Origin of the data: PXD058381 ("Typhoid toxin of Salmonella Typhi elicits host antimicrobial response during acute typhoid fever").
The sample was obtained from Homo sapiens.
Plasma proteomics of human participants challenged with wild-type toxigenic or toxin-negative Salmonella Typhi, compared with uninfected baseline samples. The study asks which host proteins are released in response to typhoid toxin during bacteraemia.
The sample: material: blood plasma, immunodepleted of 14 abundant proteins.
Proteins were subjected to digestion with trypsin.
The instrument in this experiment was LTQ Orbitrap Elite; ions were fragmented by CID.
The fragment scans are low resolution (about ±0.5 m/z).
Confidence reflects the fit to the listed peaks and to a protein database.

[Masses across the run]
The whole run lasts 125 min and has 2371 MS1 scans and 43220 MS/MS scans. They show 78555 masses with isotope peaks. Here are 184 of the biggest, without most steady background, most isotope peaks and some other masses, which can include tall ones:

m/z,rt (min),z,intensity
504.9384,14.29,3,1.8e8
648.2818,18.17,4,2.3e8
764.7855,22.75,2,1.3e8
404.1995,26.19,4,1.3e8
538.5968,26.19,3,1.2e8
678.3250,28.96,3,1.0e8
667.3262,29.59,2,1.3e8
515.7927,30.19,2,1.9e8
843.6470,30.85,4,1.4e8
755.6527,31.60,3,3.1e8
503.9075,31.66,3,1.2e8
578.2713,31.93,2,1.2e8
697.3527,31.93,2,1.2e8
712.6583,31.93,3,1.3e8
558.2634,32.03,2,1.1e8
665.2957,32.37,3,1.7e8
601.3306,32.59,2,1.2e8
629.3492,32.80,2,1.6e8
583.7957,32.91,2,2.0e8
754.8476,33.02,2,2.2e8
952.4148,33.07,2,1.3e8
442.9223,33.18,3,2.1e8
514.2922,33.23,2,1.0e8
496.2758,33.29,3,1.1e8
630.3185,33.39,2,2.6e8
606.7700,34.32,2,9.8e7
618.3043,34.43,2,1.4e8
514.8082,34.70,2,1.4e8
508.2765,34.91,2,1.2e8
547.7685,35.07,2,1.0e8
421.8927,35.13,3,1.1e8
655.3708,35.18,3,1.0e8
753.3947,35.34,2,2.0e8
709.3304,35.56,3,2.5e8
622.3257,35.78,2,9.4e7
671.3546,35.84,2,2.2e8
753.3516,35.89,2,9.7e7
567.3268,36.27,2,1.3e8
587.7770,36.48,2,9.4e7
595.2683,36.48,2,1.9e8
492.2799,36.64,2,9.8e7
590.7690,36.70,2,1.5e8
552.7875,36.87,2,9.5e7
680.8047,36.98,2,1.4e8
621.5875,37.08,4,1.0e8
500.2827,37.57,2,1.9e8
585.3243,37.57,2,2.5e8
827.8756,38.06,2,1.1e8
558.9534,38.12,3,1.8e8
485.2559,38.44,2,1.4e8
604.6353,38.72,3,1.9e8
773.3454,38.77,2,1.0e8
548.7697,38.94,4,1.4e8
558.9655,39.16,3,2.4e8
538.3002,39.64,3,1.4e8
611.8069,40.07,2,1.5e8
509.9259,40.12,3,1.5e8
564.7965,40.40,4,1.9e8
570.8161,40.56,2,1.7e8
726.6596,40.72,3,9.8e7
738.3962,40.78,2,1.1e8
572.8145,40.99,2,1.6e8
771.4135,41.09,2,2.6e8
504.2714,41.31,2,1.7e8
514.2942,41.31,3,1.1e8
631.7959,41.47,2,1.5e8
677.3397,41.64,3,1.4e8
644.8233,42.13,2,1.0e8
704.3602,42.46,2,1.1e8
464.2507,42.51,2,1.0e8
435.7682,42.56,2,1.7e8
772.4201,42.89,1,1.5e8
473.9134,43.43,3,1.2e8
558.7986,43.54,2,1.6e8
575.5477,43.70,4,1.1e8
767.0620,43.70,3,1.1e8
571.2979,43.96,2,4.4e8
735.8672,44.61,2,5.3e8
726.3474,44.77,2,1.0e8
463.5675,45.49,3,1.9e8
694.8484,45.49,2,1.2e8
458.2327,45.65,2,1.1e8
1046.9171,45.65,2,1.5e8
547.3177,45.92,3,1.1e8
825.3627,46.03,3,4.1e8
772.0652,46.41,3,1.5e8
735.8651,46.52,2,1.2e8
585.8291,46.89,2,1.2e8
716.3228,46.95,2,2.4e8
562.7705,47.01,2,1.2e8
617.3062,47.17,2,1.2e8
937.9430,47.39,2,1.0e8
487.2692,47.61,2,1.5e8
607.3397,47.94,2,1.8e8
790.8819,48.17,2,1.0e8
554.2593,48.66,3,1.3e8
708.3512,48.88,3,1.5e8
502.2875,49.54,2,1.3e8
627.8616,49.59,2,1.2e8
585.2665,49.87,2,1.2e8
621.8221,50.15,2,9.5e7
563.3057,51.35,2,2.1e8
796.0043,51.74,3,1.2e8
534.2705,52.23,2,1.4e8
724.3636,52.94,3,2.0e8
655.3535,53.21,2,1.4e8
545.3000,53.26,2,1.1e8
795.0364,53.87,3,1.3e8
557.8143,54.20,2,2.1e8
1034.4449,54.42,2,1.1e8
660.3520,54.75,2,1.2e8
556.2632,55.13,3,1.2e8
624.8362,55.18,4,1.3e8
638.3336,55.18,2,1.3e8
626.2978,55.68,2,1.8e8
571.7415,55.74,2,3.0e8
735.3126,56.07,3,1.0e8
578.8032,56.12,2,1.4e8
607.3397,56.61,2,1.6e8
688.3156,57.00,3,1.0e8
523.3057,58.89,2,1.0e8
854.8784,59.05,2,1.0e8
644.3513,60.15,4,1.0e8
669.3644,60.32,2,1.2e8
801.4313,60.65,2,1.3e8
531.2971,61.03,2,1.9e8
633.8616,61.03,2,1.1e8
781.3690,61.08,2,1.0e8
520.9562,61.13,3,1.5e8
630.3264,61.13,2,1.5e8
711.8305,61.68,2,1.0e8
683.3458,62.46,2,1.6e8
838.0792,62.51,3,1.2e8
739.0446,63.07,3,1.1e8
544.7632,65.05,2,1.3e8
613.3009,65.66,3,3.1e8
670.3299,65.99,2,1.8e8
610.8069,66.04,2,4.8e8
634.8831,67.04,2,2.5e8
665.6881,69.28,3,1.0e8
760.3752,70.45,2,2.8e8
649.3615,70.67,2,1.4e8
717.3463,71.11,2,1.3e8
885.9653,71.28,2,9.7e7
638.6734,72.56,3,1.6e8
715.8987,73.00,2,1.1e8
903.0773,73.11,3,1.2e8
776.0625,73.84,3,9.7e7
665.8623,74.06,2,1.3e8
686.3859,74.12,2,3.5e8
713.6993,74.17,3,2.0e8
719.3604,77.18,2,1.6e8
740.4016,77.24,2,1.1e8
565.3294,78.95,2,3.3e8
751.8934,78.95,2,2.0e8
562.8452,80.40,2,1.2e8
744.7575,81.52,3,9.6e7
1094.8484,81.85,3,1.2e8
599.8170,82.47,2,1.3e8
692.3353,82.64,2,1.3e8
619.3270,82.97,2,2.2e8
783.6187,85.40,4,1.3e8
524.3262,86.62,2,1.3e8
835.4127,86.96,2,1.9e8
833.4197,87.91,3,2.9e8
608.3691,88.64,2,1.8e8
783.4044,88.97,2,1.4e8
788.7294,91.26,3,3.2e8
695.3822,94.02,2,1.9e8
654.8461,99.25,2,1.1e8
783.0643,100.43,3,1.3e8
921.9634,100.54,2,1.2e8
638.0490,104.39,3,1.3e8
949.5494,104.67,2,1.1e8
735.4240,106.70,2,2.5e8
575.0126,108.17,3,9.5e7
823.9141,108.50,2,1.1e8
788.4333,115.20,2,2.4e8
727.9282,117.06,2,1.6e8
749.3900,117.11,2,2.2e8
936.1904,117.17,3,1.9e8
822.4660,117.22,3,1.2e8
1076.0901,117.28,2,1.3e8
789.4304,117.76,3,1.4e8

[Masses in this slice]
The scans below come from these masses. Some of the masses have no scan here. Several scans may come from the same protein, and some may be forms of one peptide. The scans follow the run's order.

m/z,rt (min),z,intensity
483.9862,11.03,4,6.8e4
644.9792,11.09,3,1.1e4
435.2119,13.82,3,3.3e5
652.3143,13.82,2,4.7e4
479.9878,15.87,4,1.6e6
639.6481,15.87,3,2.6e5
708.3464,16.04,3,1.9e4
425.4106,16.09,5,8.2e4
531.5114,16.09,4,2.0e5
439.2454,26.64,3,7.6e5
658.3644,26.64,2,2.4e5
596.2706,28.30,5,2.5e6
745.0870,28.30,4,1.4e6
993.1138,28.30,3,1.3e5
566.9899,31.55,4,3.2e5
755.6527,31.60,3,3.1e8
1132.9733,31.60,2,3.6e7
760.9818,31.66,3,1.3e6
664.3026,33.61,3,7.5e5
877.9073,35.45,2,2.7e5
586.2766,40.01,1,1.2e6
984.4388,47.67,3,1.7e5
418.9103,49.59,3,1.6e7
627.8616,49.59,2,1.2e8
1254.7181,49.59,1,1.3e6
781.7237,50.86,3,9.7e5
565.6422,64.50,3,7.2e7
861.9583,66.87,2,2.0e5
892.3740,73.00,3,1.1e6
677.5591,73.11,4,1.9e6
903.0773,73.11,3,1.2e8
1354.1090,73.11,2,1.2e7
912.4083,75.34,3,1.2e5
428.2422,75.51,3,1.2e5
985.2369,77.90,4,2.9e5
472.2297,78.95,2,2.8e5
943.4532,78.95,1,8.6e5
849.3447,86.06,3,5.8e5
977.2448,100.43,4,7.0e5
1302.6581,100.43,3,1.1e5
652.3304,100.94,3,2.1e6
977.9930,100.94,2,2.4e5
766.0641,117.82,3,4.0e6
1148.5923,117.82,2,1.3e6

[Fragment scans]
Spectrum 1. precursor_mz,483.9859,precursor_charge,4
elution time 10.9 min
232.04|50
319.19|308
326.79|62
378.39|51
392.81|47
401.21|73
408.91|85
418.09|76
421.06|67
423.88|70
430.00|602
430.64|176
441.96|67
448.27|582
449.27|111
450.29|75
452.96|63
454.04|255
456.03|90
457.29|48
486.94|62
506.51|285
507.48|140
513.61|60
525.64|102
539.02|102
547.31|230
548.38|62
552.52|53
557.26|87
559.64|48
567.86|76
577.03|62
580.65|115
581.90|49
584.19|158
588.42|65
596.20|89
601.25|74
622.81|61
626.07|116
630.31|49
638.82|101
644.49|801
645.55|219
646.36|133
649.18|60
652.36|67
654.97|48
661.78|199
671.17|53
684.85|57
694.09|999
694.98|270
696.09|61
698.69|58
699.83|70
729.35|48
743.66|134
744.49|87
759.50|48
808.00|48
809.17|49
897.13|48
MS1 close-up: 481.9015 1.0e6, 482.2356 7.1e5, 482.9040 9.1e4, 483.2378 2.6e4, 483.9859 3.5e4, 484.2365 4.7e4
Candidate sequences:
  RPM[+15.9949]KDETHFEVVESGR (confidence 0.99)
Ions assigned: 319.19 = y3 | 401.21 = b3 | 430.00 = b10+++ | 430.64 = y11+++ | 448.27 = y4 | 449.27 = y4 isotope | 506.51 = b8++ | 539.02 = b13+++ | 547.31 = y5 | 548.38 = y5 isotope | 644.49 = b10++ | 646.36 = y6 | 694.09 = b11++ | 743.66 = b12++ | 808.00 = b13++

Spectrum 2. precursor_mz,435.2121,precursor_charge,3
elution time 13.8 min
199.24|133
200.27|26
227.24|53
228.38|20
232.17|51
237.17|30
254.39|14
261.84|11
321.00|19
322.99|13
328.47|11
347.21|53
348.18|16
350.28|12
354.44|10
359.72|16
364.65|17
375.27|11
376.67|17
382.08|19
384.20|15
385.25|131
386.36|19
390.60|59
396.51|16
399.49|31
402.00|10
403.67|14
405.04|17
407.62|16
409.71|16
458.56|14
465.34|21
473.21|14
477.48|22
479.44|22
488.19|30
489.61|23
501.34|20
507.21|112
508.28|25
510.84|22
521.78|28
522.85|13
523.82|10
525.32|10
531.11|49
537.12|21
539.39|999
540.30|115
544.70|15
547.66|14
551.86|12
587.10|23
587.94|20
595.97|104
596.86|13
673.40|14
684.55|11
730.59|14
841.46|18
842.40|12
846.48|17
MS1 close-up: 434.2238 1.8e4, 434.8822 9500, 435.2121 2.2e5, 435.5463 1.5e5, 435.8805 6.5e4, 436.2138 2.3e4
Candidate sequences:
  LIVHNGYC[+57.0215]DGR (confidence 0.99)
Ions assigned: 199.24 = a2 | 227.24 = b2 | 232.17 = y2 | 347.21 = y3 | 399.49 = b7++ | 479.44 = b8++ | 507.21 = y4 | 508.28 = y4 isotope | 537.12 = b9++ | 539.39 = y9++ | 595.97 = y10++

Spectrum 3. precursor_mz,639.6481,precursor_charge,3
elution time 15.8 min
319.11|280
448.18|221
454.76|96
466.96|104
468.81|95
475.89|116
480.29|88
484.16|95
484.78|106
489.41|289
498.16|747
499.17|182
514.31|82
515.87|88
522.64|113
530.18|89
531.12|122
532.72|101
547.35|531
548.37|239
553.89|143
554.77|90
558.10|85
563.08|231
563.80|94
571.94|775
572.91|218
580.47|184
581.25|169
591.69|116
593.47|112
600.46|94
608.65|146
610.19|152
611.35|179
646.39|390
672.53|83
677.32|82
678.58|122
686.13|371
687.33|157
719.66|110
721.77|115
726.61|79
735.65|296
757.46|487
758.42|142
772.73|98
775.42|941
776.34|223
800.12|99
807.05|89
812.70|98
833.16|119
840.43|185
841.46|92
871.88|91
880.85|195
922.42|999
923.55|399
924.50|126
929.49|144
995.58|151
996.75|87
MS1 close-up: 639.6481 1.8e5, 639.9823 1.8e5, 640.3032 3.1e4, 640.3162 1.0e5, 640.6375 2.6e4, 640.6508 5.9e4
Against scan 1, this peptide measures about 15.99 Da lighter. Recurring here: scan 1's y3, y4, y5 and y6. Shifted by that mass, divided by the ion's charge: scan 1's b8++ to 498.16, b11++ to 686.13, b12++ to 735.65, b13++ to 800.12.
Candidate sequences:
  RPMKDETHFEVVESGR (confidence 0.99)
Ions assigned: 319.11 = y3 | 448.18 = y4 | 498.16 = b8++ | 530.18 = y9++ or y5-NH3 | 547.35 = y5 | 548.37 = y5 isotope | 571.94 = b9++ | 611.35 = b5-NH3 | 646.39 = y6 | 686.13 = b11++ | 726.61 = b12-H2O++ | 735.65 = b12++ | 757.46 = b6 | 758.42 = b6 isotope | 775.42 = y7 | 776.34 = y7 isotope | 800.12 = b13++ | 840.43 = b7-H2O | 841.46 = b7-H2O isotope | 871.88 = b15++ or y15-H2O++ | 880.85 = y15++ | 922.42 = y8 | 923.55 = y8 isotope | 995.58 = b8 | 996.75 = b8 isotope

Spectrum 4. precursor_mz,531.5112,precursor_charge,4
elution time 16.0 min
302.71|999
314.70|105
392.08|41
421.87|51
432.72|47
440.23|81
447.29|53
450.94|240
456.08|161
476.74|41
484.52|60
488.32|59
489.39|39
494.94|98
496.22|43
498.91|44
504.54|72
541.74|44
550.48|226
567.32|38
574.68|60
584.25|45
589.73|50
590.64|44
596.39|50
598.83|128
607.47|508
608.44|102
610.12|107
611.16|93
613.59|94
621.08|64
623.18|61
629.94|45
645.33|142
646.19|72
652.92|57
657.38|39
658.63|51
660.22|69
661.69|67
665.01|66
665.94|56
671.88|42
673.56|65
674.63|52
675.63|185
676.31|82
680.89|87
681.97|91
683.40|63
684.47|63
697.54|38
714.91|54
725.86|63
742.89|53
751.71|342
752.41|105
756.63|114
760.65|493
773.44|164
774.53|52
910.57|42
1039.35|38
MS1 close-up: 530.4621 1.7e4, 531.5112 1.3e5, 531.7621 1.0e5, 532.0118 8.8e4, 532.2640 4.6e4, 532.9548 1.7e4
Candidate sequences:
  QYRLIVHNGYC[+57.0215]DGRSER (confidence 0.99)
Ions assigned: 302.71 = y5++ | 440.23 = y7++ | 450.94 = y11+++ | 456.08 = b7++ | 550.48 = y9++ | 607.47 = y10++ | 657.38 = b5-NH3 | 675.63 = y11++ | 751.71 = b12-H2O++ or b12-NH3++ | 760.65 = b12++ | 773.44 = b6 | 774.53 = b6 isotope

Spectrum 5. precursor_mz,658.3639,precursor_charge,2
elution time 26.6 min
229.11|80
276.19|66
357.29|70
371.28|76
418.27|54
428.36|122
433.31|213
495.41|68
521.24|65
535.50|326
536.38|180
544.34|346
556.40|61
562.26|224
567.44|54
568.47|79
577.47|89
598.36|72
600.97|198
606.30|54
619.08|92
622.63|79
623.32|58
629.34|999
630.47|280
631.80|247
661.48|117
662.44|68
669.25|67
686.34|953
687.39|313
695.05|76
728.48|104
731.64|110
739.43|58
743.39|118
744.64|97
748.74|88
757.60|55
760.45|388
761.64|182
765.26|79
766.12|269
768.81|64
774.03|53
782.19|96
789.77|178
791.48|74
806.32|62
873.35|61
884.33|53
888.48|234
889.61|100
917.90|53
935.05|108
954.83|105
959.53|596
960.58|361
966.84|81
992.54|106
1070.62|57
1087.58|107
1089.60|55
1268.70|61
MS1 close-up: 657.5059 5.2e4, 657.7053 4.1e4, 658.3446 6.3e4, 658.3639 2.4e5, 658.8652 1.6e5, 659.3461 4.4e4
Candidate sequences:
  DLQAQVVESAKK (confidence 0.99)
Ions assigned: 229.11 = b2 | 357.29 = b3 | 428.36 = b4 | 433.31 = y4 | 535.50 = y10-H2O++ | 544.34 = y10++ or y5-H2O | 556.40 = b5 | 562.26 = y5 | 600.97 = y11++ | 661.48 = y6 | 743.39 = y7-NH3 | 760.45 = y7 | 761.64 = y7 isotope | 888.48 = y8 | 889.61 = y8 isotope | 959.53 = y9 | 960.58 = y9 isotope | 1070.62 = y10-NH3 | 1087.58 = y10

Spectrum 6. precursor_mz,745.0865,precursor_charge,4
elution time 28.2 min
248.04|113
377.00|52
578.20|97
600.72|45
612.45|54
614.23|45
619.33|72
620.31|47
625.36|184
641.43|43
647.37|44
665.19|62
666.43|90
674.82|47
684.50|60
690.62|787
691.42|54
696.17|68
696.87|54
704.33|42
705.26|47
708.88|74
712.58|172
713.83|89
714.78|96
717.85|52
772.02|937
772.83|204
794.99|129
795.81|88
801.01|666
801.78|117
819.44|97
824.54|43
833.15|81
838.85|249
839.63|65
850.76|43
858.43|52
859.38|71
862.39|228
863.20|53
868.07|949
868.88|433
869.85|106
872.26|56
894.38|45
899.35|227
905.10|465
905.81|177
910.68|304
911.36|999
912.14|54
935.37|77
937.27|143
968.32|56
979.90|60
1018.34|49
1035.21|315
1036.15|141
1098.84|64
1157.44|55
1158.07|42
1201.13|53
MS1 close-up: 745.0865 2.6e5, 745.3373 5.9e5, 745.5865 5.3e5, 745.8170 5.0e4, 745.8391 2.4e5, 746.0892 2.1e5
Candidate sequences:
  SC[+57.0215]ESNSPFPVHPGTAEC[+57.0215]C[+57.0215]TKEGLERK (confidence 0.90)
Ions assigned: 248.04 = b2 | 377.00 = b3 | 578.20 = b5 | 625.36 = y16+++ | 665.19 = b6 | 690.62 = y18+++ | 772.02 = y20+++ | 801.01 = y21+++ | 838.85 = y22+++ | 868.07 = y23+++ or y15++ | 910.68 = y24+++ | 937.27 = y16++ | 1035.21 = y18++

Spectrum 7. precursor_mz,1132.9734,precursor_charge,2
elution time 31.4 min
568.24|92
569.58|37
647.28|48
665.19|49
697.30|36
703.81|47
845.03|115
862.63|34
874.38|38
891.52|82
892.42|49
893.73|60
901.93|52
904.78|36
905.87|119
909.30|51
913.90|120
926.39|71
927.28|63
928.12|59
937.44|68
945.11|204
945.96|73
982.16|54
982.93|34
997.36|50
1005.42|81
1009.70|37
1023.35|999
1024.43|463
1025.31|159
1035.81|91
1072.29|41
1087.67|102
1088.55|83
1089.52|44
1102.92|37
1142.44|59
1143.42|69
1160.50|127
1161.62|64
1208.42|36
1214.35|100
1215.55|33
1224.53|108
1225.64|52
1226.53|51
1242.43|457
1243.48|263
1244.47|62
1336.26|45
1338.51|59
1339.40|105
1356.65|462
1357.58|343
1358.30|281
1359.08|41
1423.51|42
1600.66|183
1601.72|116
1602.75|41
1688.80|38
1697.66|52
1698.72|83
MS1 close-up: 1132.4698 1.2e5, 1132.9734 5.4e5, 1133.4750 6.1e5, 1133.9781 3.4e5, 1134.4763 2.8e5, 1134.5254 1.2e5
Candidate sequences:
  SC[+57.0215]ESNSPFPVHPGTAEC[+57.0215]C[+57.0215]TK (confidence 0.99)
Ions assigned: 568.24 = y4 | 647.28 = b6-H2O | 665.19 = b6 | 697.30 = y5 | 891.52 = b8-H2O | 926.39 = y8 | 945.11 = y17++ | 1005.42 = y9-H2O | 1023.35 = y9 | 1024.43 = y9 isotope | 1142.44 = y10-H2O | 1143.42 = y10-NH3 | 1160.50 = y10 | 1161.62 = y10 isotope | 1224.53 = b11-H2O | 1225.64 = b11-H2O isotope | 1242.43 = b11 | 1243.48 = b11 isotope | 1338.51 = y12-H2O | 1339.40 = b12 | 1356.65 = y12 | 1357.58 = y12 isotope | 1600.66 = y14 | 1601.72 = y14 isotope | 1697.66 = b16

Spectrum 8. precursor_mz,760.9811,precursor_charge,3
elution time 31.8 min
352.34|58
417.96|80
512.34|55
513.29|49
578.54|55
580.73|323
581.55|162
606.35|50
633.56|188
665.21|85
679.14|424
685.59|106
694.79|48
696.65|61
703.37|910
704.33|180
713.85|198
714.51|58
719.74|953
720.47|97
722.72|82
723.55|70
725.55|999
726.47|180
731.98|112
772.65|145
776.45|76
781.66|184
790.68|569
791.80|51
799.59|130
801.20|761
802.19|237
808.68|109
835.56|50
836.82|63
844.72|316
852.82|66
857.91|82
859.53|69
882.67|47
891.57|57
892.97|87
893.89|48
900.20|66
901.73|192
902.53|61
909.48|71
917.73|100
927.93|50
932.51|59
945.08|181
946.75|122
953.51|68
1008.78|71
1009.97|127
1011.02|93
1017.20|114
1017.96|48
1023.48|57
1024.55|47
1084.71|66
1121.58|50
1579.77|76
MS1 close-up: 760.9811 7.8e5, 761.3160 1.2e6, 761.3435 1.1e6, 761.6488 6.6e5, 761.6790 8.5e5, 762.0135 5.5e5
Candidate sequences: not identified

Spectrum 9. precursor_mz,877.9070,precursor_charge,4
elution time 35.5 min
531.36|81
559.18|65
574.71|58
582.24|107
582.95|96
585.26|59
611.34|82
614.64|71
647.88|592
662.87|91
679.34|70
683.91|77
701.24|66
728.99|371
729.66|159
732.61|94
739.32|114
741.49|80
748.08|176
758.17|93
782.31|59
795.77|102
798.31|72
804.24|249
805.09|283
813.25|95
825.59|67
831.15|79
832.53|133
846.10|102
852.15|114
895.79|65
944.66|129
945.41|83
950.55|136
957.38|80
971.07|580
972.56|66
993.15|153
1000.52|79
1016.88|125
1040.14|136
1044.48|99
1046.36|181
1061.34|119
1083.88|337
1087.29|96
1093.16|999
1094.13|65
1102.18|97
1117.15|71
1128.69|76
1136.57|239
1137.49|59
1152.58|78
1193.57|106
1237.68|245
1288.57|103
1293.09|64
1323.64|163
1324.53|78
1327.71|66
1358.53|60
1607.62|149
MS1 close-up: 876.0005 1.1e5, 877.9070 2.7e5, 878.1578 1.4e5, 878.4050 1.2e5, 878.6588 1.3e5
Candidate sequences:
  TSALSAKSC[+57.0215]ESNSPFPVHPGTAEC[+57.0215]C[+57.0215]TKEGLER isolated at M+1 (confidence 0.90)
Ions assigned: 531.36 = b6 | 585.26 = y5-H2O | 647.88 = y17+++ | 728.99 = y19+++ | 758.17 = y20+++ | 832.53 = y7 | 971.07 = y17++ | 993.15 = y26+++ | 1016.88 = y27+++ | 1044.48 = y18++ | 1083.88 = y29+++ | 1093.16 = y19++ | 1136.57 = y20++ or y31+++ | 1152.58 = y9 | 1193.57 = y21++ | 1323.64 = b13 | 1324.53 = b13 isotope | 1607.62 = y14

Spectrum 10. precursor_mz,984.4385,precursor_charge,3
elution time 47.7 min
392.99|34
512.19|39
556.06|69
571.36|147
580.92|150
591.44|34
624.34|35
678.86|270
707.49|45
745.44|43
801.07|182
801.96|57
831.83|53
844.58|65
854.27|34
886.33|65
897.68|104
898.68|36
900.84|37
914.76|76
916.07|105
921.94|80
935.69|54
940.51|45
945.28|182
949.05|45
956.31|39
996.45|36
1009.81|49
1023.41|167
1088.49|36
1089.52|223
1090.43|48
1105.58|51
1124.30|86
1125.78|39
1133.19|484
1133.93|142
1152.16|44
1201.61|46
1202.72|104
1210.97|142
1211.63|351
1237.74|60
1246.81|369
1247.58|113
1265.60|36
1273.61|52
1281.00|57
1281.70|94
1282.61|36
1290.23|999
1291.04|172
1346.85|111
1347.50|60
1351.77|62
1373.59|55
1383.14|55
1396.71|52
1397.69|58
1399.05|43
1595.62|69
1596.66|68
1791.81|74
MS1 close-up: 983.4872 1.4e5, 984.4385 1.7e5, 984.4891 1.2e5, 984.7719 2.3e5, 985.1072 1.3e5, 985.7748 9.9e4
Candidate sequences:
  TSALSAK[+27.9949]SC[+57.0215]ESNSPFPVHPGTAEC[+57.0215]C[+57.0215]TK (confidence 0.75)
  TSALSAKS[+27.9949]C[+57.0215]ESNSPFPVHPGTAEC[+57.0215]C[+57.0215]TK (confidence 0.10)
Ions assigned, assuming the first: 512.19 = y9++ | 580.92 = y10++ | 678.86 = y12++ | 801.07 = y14++ | 844.58 = y15++ | 916.07 = y25-H2O+++ or y25-NH3+++ | 921.94 = y25+++ | 1023.41 = y9 | 1089.52 = y19++ | 1124.30 = y20-H2O++ or y20-NH3++ | 1133.19 = y20++ | 1210.97 = y21++ | 1246.81 = y22++ | 1290.23 = y23++ | 1346.85 = y24++ | 1351.77 = b13 | 1595.62 = b15 | 1596.66 = b15 isotope | 1791.81 = b17

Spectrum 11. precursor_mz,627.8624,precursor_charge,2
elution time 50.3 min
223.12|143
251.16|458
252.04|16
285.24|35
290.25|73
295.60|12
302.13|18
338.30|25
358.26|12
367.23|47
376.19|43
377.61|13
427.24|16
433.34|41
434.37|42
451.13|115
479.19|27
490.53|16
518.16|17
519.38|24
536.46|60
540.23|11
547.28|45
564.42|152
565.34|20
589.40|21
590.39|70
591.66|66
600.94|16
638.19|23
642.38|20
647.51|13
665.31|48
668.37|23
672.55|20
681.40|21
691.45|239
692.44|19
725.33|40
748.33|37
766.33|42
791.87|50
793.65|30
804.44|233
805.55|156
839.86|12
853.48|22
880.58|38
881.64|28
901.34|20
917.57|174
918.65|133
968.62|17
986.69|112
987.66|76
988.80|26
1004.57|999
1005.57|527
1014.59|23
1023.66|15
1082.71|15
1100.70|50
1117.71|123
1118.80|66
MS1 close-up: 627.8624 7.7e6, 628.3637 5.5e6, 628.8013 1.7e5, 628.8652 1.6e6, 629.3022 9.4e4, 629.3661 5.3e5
Candidate sequences:
  HLSLLTTLSNR (confidence 0.99)
Ions assigned: 223.12 = a2 | 251.16 = b2 | 338.30 = b3 | 376.19 = y3 | 433.34 = b4-H2O | 451.13 = b4 | 536.46 = a5 | 564.42 = b5 | 565.34 = b5 isotope | 590.39 = y5 | 665.31 = b6 | 691.45 = y6 | 692.44 = y6 isotope | 766.33 = b7 | 804.44 = y7 | 805.55 = y7 isotope | 917.57 = y8 | 1004.57 = y9 | 1005.57 = y9 isotope | 1100.70 = y10-NH3 | 1117.71 = y10 | 1118.80 = y10 isotope

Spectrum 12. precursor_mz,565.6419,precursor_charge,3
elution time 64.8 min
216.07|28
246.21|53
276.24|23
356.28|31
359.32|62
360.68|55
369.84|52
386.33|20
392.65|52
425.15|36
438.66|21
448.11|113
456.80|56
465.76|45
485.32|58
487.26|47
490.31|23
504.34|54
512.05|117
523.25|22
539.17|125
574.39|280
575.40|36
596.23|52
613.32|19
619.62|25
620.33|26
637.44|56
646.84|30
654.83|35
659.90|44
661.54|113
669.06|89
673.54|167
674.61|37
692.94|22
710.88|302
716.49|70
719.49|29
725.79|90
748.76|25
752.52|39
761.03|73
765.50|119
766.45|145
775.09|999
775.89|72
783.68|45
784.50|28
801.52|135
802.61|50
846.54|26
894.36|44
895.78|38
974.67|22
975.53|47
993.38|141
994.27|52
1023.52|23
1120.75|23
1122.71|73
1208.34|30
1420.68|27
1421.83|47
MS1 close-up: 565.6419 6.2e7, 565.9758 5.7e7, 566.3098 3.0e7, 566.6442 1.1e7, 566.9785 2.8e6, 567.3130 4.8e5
Candidate sequences:
  KFPSGTFEQVSQLVK (confidence 0.99)
Ions assigned: 246.21 = y2 | 276.24 = b2 | 356.28 = b3-NH3 | 359.32 = y3 | 448.11 = b8++ | 465.76 = y8++ | 512.05 = b9++ | 539.17 = y9++ | 574.39 = y5 | 575.40 = y5 isotope | 659.90 = b12-H2O++ | 669.06 = b12++ | 673.54 = y6 | 674.61 = y6 isotope | 710.88 = y13++ | 725.79 = b13++ | 765.50 = b7 | 775.09 = b14++ | 801.52 = y7 | 802.61 = y7 isotope | 894.36 = b8

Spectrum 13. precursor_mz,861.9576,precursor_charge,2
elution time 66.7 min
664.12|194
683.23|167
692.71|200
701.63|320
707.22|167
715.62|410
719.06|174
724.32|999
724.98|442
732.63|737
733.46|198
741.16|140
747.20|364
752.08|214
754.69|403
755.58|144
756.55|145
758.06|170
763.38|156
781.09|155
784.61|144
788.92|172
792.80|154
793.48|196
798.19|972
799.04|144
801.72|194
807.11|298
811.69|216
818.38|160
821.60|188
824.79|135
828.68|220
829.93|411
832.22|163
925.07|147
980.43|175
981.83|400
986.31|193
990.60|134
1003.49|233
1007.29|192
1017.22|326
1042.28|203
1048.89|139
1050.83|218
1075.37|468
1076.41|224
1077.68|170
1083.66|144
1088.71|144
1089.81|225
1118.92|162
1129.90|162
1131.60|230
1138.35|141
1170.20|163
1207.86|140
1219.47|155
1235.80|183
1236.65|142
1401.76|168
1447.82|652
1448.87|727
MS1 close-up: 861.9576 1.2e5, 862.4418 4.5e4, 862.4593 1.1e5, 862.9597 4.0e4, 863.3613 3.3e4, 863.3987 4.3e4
Candidate sequences:
  KFPS[+27.9949]GTFEQVSQLVK (confidence 0.80)
Ions assigned: 724.32 = y13++ | 793.48 = b7 | 798.19 = y14++ | 1077.68 = y9 | 1131.60 = b10-H2O | 1219.47 = b11-NH3 | 1235.80 = y11 | 1447.82 = y13 | 1448.87 = y13 isotope

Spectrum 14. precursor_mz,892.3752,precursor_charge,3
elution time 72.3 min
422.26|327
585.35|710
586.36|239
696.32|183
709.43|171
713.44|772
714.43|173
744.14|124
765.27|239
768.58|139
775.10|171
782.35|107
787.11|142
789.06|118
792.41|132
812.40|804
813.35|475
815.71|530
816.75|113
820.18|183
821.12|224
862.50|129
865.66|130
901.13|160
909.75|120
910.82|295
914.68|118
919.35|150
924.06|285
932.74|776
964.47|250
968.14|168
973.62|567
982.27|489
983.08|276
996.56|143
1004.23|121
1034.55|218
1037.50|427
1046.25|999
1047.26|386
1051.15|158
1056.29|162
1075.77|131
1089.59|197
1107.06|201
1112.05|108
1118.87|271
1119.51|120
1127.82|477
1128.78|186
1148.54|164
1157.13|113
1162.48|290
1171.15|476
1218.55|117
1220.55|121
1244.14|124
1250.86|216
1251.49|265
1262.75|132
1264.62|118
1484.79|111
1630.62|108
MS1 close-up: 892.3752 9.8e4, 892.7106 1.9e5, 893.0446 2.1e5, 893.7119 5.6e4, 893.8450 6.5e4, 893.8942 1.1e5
Candidate sequences:
  GND[-18.0106]DHWIVDTDYDTYAVQYSC[+57.0215]R (confidence 0.35)
  GNDD[-18.0106]HWIVDTDYDTYAVQYSC[+57.0215]R (confidence 0.35)
  GNDDHWIVD[-18.0106]TDYDTYAVQYSC[+57.0215]R (confidence 0.05)
Ions assigned, assuming the first: 422.26 = y3 | 585.35 = y4 | 586.36 = y4 isotope | 696.32 = y5-NH3 | 713.44 = y5 or y11++ | 792.41 = a7 | 812.40 = y6 | 813.35 = y6 isotope | 815.71 = b14++ | 919.35 = b8 or y15-H2O++ | 932.74 = b16++ | 982.27 = b17++ | 1034.55 = b9 | 1046.25 = b18++ | 1127.82 = b19++ | 1171.15 = b20++ | 1251.49 = b21++ | 1262.75 = y10

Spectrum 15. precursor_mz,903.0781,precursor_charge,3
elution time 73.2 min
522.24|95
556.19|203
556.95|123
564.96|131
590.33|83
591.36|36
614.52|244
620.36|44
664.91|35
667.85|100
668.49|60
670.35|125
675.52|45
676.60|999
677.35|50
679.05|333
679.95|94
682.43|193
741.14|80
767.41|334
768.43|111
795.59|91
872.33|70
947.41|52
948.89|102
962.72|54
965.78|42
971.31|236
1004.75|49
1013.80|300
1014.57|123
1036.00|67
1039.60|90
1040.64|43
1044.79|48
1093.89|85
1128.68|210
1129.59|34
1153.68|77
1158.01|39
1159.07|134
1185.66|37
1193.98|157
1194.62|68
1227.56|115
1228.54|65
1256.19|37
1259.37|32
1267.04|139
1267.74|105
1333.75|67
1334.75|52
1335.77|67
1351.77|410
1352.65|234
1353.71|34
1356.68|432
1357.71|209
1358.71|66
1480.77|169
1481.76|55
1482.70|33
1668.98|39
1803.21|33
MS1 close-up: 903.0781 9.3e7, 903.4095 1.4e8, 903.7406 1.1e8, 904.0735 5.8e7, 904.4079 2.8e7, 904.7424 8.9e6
Candidate sequences:
  HQPQEFPTYVEPTNDEIC[+57.0215]EAFR (confidence 0.99)
Ions assigned: 522.24 = y4 | 564.96 = b9++ | 614.52 = b10++ | 620.36 = b5 | 676.60 = y11++ | 679.05 = b11++ | 682.43 = y5 | 741.14 = y12++ | 767.41 = b6 | 768.43 = b6 isotope | 795.59 = y6 | 872.33 = y14++ | 965.78 = b8 | 971.31 = y16++ | 1004.75 = b17-H2O++ | 1013.80 = b17++ | 1039.60 = y8 | 1040.64 = y8 isotope | 1044.79 = y17++ | 1093.89 = b18++ | 1128.68 = b9 | 1129.59 = b9 isotope | 1153.68 = y9 | 1158.01 = b19++ | 1193.98 = b20++ | 1227.56 = b10 | 1228.54 = b10 isotope | 1267.04 = b21++ | 1333.75 = y11-H2O | 1334.75 = y11-H2O isotope | 1351.77 = y11 | 1352.65 = y11 isotope | 1356.68 = b11 | 1357.71 = b11 isotope | 1480.77 = y12 | 1481.76 = y12 isotope | 1668.98 = b14

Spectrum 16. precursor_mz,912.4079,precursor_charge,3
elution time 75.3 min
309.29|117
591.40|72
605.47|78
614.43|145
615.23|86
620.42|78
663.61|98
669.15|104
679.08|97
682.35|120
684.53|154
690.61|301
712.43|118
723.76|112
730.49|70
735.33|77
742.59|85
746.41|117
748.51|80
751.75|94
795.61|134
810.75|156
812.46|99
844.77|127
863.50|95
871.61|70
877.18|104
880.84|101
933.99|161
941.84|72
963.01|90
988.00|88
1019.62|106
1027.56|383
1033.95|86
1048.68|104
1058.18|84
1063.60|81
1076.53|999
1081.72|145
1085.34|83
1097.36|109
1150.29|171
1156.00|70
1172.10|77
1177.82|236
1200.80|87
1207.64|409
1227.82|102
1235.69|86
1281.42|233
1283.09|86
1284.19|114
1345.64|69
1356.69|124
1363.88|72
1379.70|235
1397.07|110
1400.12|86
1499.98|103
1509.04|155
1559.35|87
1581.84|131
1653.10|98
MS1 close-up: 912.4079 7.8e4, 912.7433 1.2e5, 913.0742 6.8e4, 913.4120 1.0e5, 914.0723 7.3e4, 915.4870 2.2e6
Candidate sequences:
  HQPQEFPTYVEPT[+27.9949]NDEIC[+57.0215]EAFR (confidence 0.35)
Ions assigned: 605.47 = b10-H2O++ | 614.43 = b10++ | 620.42 = b5 | 679.08 = b11++ | 682.35 = y5 | 690.61 = y11++ | 795.61 = y6 or y13-H2O++ | 877.18 = y14-H2O++ | 1027.56 = b17++ | 1172.10 = b19++ | 1207.64 = b20++ | 1235.69 = y20++ | 1281.42 = b21++ | 1356.69 = b11 | 1379.70 = y11

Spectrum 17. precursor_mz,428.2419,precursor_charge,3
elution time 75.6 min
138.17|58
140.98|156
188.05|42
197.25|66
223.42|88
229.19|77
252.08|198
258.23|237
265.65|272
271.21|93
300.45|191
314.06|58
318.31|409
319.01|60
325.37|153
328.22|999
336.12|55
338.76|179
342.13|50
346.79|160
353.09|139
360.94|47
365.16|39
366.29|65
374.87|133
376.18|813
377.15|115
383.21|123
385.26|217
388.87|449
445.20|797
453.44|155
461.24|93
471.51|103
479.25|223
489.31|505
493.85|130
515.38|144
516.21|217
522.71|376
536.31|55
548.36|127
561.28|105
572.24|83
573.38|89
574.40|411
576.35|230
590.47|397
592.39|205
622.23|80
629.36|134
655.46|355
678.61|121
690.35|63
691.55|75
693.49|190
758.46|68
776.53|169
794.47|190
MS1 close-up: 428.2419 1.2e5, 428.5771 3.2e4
Relative to scan 11, the neutral mass is about 27.99 Da heavier. Recurring here: that scan's y3, y5 and y6. Shifted by that mass: that scan's b3 to 366.29, b4 to 479.25, b5 to 592.39, b6 to 693.49, b7 to 794.47.
Candidate sequences:
  [+27.9949]-HLSLLTTLSNR (confidence 0.65)
  HLS[+27.9949]LLTTLSNR (confidence 0.25)
Ions assigned, assuming the first: 138.17 = a1 | 271.21 = y2-H2O | 366.29 = b3 | 376.18 = y3 | 377.15 = y3 isotope | 388.87 = b7-H2O++ | 461.24 = b4-H2O | 479.25 = b4 | 489.31 = y4 | 574.40 = b5-H2O | 590.47 = y5 | 592.39 = b5 | 691.55 = y6 | 693.49 = b6 | 794.47 = b7

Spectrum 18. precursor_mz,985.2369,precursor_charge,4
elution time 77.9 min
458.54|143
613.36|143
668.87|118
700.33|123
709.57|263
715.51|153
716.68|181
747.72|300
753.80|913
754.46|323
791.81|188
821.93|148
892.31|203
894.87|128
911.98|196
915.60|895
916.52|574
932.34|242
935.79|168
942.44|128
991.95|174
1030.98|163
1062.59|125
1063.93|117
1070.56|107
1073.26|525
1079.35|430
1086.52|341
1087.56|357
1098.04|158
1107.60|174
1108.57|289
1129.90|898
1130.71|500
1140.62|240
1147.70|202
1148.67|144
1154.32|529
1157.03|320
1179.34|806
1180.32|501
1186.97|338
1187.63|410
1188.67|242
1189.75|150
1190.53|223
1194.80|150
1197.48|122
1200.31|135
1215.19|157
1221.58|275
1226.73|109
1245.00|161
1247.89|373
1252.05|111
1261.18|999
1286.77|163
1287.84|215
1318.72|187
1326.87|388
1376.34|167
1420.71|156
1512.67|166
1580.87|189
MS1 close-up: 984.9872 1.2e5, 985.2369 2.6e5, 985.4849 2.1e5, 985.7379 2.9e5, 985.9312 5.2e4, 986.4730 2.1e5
Candidate sequences:
  YLSDHSFLVSQGDREQ[+0.9840]APNLVYMVTGNPASDEIKR (confidence 0.30)
  YLSDHSFLVSQGDREQAPN[+0.9840]LVYMVTGNPASDEIKR (confidence 0.25)
  YLSDHSFLVSQ[+0.9840]GDREQAPNLVYMVTGNPASDEIKR (confidence 0.15)
  YLSDHSFLVSQGDREQAPNLVYMVTGNPASDEIKR isolated at M+1 (confidence 0.10)
Ions assigned, assuming the first: 458.54 = y8++ | 668.87 = y18+++ | 709.57 = y13++ | 747.72 = y6 | 753.80 = b20+++ | 915.60 = y8 | 916.52 = y8 isotope | 1062.59 = b9 | 1079.35 = y29+++ | 1086.52 = y10 | 1108.57 = y30+++ | 1129.90 = b20++ | 1154.32 = y31+++ | 1187.63 = y11 | 1188.67 = y11 isotope | 1221.58 = y33+++ | 1245.00 = y22++ | 1261.18 = b22++ | 1286.77 = y12 | 1326.87 = b23++ | 1376.34 = b24++ | 1512.67 = b27++ | 1580.87 = y14

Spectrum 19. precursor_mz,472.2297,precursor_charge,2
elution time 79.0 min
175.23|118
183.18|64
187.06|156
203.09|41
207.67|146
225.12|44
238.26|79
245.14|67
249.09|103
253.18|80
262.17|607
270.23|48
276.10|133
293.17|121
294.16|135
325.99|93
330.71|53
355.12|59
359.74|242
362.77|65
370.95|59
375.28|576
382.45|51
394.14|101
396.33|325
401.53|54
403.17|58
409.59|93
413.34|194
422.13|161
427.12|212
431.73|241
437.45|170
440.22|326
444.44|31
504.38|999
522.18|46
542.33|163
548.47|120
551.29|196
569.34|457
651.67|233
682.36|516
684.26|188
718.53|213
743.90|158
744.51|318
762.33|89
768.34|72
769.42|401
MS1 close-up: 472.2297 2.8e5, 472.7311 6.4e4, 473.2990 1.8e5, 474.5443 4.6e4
Candidate sequences:
  [+27.9949]-YTFELSR (confidence 0.90)
Ions assigned: 175.23 = y1 | 245.14 = y2-NH3 | 262.17 = y2 | 293.17 = b2 | 375.28 = y3 | 422.13 = b3-H2O | 440.22 = b3 | 504.38 = y4 | 551.29 = b4-H2O | 569.34 = b4 | 682.36 = b5 | 769.42 = b6

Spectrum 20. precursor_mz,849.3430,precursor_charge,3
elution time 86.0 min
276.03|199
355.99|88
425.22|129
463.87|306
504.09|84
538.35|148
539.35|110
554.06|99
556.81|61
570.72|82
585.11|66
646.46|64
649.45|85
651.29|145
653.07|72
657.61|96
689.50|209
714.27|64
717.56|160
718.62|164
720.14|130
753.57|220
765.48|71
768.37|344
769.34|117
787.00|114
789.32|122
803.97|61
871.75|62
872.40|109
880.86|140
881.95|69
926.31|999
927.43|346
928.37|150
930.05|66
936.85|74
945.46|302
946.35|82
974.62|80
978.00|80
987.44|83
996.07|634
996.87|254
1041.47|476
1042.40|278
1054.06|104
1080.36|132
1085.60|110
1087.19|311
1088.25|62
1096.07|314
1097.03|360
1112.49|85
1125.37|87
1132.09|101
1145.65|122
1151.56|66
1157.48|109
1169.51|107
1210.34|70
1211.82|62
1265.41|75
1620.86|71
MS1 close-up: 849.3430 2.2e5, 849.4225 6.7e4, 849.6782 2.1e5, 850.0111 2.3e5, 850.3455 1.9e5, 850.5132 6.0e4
Candidate sequences:
  [+27.9949]-EVVSLTEAC[+57.0215]C[+57.0215]AEGADPDC[+57.0215]YDTR (confidence 0.75)
Ions assigned: 276.03 = y2 | 355.99 = b3 | 425.22 = b4-H2O | 463.87 = y7++ | 538.35 = b5-H2O | 554.06 = y4 | 556.81 = y9++ | 585.11 = y10++ | 689.50 = b12++ | 714.27 = y5 | 717.56 = b13++ | 753.57 = b14++ | 765.48 = y13++ | 768.37 = b7-H2O | 769.34 = b7-H2O isotope | 871.75 = y15-H2O++ | 880.86 = y15++ | 926.31 = y7 | 927.43 = y7 isotope | 945.46 = y16++ | 996.07 = y17++ | 1041.47 = y8 | 1042.40 = y8 isotope | 1096.07 = y19++ | 1112.49 = y9 | 1145.65 = y20++ | 1151.56 = y10-H2O | 1169.51 = y10 | 1620.86 = b15

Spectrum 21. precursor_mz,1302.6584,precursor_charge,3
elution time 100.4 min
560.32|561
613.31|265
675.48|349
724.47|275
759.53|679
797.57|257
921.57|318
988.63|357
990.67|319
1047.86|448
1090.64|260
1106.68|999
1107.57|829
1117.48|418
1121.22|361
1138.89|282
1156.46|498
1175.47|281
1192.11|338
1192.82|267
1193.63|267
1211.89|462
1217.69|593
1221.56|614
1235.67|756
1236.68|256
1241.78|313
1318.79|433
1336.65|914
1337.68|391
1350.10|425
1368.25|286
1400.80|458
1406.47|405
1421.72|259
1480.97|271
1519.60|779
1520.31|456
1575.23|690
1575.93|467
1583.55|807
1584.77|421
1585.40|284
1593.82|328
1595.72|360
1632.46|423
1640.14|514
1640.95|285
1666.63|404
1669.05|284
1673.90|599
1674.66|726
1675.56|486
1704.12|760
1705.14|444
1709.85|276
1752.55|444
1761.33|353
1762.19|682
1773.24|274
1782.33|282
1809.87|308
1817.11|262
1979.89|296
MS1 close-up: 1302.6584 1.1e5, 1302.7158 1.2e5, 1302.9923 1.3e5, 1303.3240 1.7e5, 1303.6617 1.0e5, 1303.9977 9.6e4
Candidate sequences:
  NAAENGAIQNLIKEEAFLGITDEKTEGQFVDLTGNR (confidence 0.99)
Ions assigned: 560.32 = y5 | 675.48 = y6 | 797.57 = y14++ | 921.57 = y8 | 990.67 = y18++ | 1090.64 = b21-H2O++ | 1106.68 = y10 | 1107.57 = y10 isotope | 1117.48 = y30+++ | 1156.46 = y21++ | 1192.82 = b12-NH3 | 1221.56 = b23++ | 1235.67 = y11 | 1236.68 = y11 isotope | 1336.65 = y12 | 1400.80 = b26++ | 1519.60 = y27++ | 1583.55 = y28++ | 1593.82 = y14 | 1595.72 = b15 | 1640.14 = y29++ | 1673.90 = b31++ | 1704.12 = y31++ | 1761.33 = y32++ | 1809.87 = y16 | 1979.89 = y18

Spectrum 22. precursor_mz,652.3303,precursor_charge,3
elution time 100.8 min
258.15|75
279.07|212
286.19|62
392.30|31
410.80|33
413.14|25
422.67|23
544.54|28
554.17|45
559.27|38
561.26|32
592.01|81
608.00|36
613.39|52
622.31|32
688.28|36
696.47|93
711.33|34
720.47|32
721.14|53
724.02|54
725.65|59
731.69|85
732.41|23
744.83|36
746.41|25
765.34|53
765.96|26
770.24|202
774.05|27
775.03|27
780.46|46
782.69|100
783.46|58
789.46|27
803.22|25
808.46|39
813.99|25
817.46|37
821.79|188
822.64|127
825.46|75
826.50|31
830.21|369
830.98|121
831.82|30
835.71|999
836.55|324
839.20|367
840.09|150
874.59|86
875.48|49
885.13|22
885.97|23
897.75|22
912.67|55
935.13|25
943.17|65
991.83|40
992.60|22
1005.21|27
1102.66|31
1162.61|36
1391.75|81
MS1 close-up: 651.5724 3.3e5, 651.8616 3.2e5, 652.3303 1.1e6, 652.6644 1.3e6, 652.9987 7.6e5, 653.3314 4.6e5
Candidate sequences:
  WVMVPMMSLHHLTIPY (confidence 0.99)
Ions assigned: 258.15 = a2 | 279.07 = y2 | 286.19 = b2 | 392.30 = y3 | 592.01 = b15+++ | 613.39 = b5 | 720.47 = y12++ | 731.69 = b12++ | 770.24 = y13++ | 782.69 = b13++ | 830.21 = b14-H2O++ | 835.71 = y14++ | 839.20 = b14++ | 885.13 = y15++

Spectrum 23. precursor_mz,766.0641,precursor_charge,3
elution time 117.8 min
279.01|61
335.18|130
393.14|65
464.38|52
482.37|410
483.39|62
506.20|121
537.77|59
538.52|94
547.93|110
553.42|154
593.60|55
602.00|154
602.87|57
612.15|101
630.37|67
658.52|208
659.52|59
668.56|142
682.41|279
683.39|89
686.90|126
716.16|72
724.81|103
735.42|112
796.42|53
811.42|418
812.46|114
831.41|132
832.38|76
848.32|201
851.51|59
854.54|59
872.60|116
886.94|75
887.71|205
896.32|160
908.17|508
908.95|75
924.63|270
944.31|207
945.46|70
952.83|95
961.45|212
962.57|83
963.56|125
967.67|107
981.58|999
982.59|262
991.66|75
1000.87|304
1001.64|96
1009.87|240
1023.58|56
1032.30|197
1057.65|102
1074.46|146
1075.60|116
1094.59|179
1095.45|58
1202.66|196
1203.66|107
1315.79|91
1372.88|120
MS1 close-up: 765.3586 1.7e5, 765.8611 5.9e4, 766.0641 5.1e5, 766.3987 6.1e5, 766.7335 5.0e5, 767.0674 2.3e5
Candidate sequences:
  DYNLNDILLQLGIEEAFTSK (confidence 0.99)
Ions assigned: 279.01 = b2 | 335.18 = y3 | 393.14 = b3 | 464.38 = y4-H2O | 482.37 = y4 | 483.39 = y4 isotope | 506.20 = b4 | 547.93 = y10++ | 553.42 = y5 | 602.00 = b10++ | 612.15 = y11++ | 658.52 = b11++ | 668.56 = y12++ | 682.41 = y6 | 683.39 = y6 isotope | 686.90 = b12++ | 716.16 = y13-H2O++ | 724.81 = y13++ | 735.42 = b6 | 811.42 = y7 | 812.46 = y7 isotope | 831.41 = b7-NH3 | 832.38 = b7-NH3 isotope | 848.32 = b7 | 872.60 = b15++ | 886.94 = y16-H2O++ | 896.32 = y16++ | 908.17 = b16++ | 924.63 = y8 | 952.83 = y17++ | 961.45 = b8 | 962.57 = b8 isotope | 963.56 = y9-H2O | 981.58 = y9 or b17++ | 1000.87 = y18-H2O++ | 1009.87 = y18++ | 1032.30 = b18++ | 1057.65 = b9-NH3 | 1074.46 = b9 | 1094.59 = y10 | 1095.45 = y10 isotope | 1202.66 = b10 | 1203.66 = b10 isotope | 1315.79 = b11 | 1372.88 = b12

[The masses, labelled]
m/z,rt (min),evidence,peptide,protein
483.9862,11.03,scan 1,RPM[+15.9949]KDETHFEVVESGR,VWF
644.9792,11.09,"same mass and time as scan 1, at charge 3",RPM[+15.9949]KDETHFEVVESGR,VWF
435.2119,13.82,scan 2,LIVHNGYC[+57.0215]DGR,RBP4
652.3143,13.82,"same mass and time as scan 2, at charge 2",LIVHNGYC[+57.0215]DGR,RBP4
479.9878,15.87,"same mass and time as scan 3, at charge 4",RPMKDETHFEVVESGR,VWF
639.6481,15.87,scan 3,RPMKDETHFEVVESGR,VWF
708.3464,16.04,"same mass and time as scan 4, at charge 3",QYRLIVHNGYC[+57.0215]DGRSER,RBP4
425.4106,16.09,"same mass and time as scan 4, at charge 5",QYRLIVHNGYC[+57.0215]DGRSER,RBP4
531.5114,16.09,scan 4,QYRLIVHNGYC[+57.0215]DGRSER,RBP4
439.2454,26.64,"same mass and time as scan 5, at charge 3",DLQAQVVESAKK,"spg of Streptococcus sp., a contaminant"
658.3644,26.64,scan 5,DLQAQVVESAKK,"spg of Streptococcus sp., a contaminant"
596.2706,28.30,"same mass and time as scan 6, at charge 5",SC[+57.0215]ESNSPFPVHPGTAEC[+57.0215]C[+57.0215]TKEGLERK,GC
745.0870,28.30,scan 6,SC[+57.0215]ESNSPFPVHPGTAEC[+57.0215]C[+57.0215]TKEGLERK,GC
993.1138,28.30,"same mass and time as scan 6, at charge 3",SC[+57.0215]ESNSPFPVHPGTAEC[+57.0215]C[+57.0215]TKEGLERK,GC
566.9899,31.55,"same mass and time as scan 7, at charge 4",SC[+57.0215]ESNSPFPVHPGTAEC[+57.0215]C[+57.0215]TK,GC
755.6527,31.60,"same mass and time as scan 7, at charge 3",SC[+57.0215]ESNSPFPVHPGTAEC[+57.0215]C[+57.0215]TK,GC
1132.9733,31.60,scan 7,SC[+57.0215]ESNSPFPVHPGTAEC[+57.0215]C[+57.0215]TK,GC
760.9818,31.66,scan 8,not assigned,-
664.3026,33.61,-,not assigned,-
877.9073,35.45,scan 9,TSALSAKSC[+57.0215]ESNSPFPVHPGTAEC[+57.0215]C[+57.0215]TKEGLER isolated at M+1,GC
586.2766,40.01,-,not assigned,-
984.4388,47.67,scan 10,TSALSAK[+27.9949]SC[+57.0215]ESNSPFPVHPGTAEC[+57.0215]C[+57.0215]TK (site uncertain),GC
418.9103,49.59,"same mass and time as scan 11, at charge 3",HLSLLTTLSNR,GC
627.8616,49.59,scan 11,HLSLLTTLSNR,GC
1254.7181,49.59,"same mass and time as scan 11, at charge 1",HLSLLTTLSNR,GC
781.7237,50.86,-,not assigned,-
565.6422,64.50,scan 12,KFPSGTFEQVSQLVK,GC
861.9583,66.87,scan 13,KFPS[+27.9949]GTFEQVSQLVK (uncertain),"GC, if the peptide is right"
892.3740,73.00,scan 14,GND[-18.0106]DHWIVDTDYDTYAVQYSC[+57.0215]R (only a guess),"RBP4, if the peptide is right"
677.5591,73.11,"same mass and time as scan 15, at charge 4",HQPQEFPTYVEPTNDEIC[+57.0215]EAFR,GC
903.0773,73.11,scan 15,HQPQEFPTYVEPTNDEIC[+57.0215]EAFR,GC
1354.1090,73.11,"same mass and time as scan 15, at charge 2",HQPQEFPTYVEPTNDEIC[+57.0215]EAFR,GC
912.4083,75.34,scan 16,HQPQEFPTYVEPT[+27.9949]NDEIC[+57.0215]EAFR (only a guess),"GC, if the peptide is right"
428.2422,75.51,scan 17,[+27.9949]-HLSLLTTLSNR (site uncertain),GC
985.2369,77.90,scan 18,YLSDHSFLVSQGDREQ[+0.9840]APNLVYMVTGNPASDEIKR (modification uncertain),VWF
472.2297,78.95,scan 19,[+27.9949]-YTFELSR,GC
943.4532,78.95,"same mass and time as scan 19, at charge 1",[+27.9949]-YTFELSR,GC
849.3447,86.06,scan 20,[+27.9949]-EVVSLTEAC[+57.0215]C[+57.0215]AEGADPDC[+57.0215]YDTR (uncertain),"GC, if the peptide is right"
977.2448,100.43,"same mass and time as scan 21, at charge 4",NAAENGAIQNLIKEEAFLGITDEKTEGQFVDLTGNR,MBL2
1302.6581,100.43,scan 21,NAAENGAIQNLIKEEAFLGITDEKTEGQFVDLTGNR,MBL2
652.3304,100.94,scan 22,WVMVPMMSLHHLTIPY,SERPINA3
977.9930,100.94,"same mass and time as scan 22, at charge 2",WVMVPMMSLHHLTIPY,SERPINA3
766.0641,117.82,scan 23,DYNLNDILLQLGIEEAFTSK,SERPINA3
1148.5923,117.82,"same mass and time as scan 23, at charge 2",DYNLNDILLQLGIEEAFTSK,SERPINA3

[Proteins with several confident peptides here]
- Scans 1, 3 and 18: 2 peptides of von Willebrand factor (VWF, P04275). These scans cover residues 945-960 and 1584-1618 of its 2813 residues.
- Scans 2 and 4: 2 peptides of Retinol-binding protein 4 (RBP4, P02753). These scans cover residues 182-198 of its 201 residues. Scan 14 may belong here too.
- Scans 6, 7, 9, 10, 11, 12, 15, 17 and 19: 8 peptides of Vitamin D-binding protein (GC, P02774). These scans cover residues 51-65, 88-120, 128-149, 208-218 and 346-352 of its 474 residues. Scans 13, 16 and 20 may belong here too.
- Scans 22 and 23: 2 peptides of Alpha-1-antichymotrypsin (SERPINA3, P01011). These scans cover residues 238-253 and 321-340 of its 423 residues.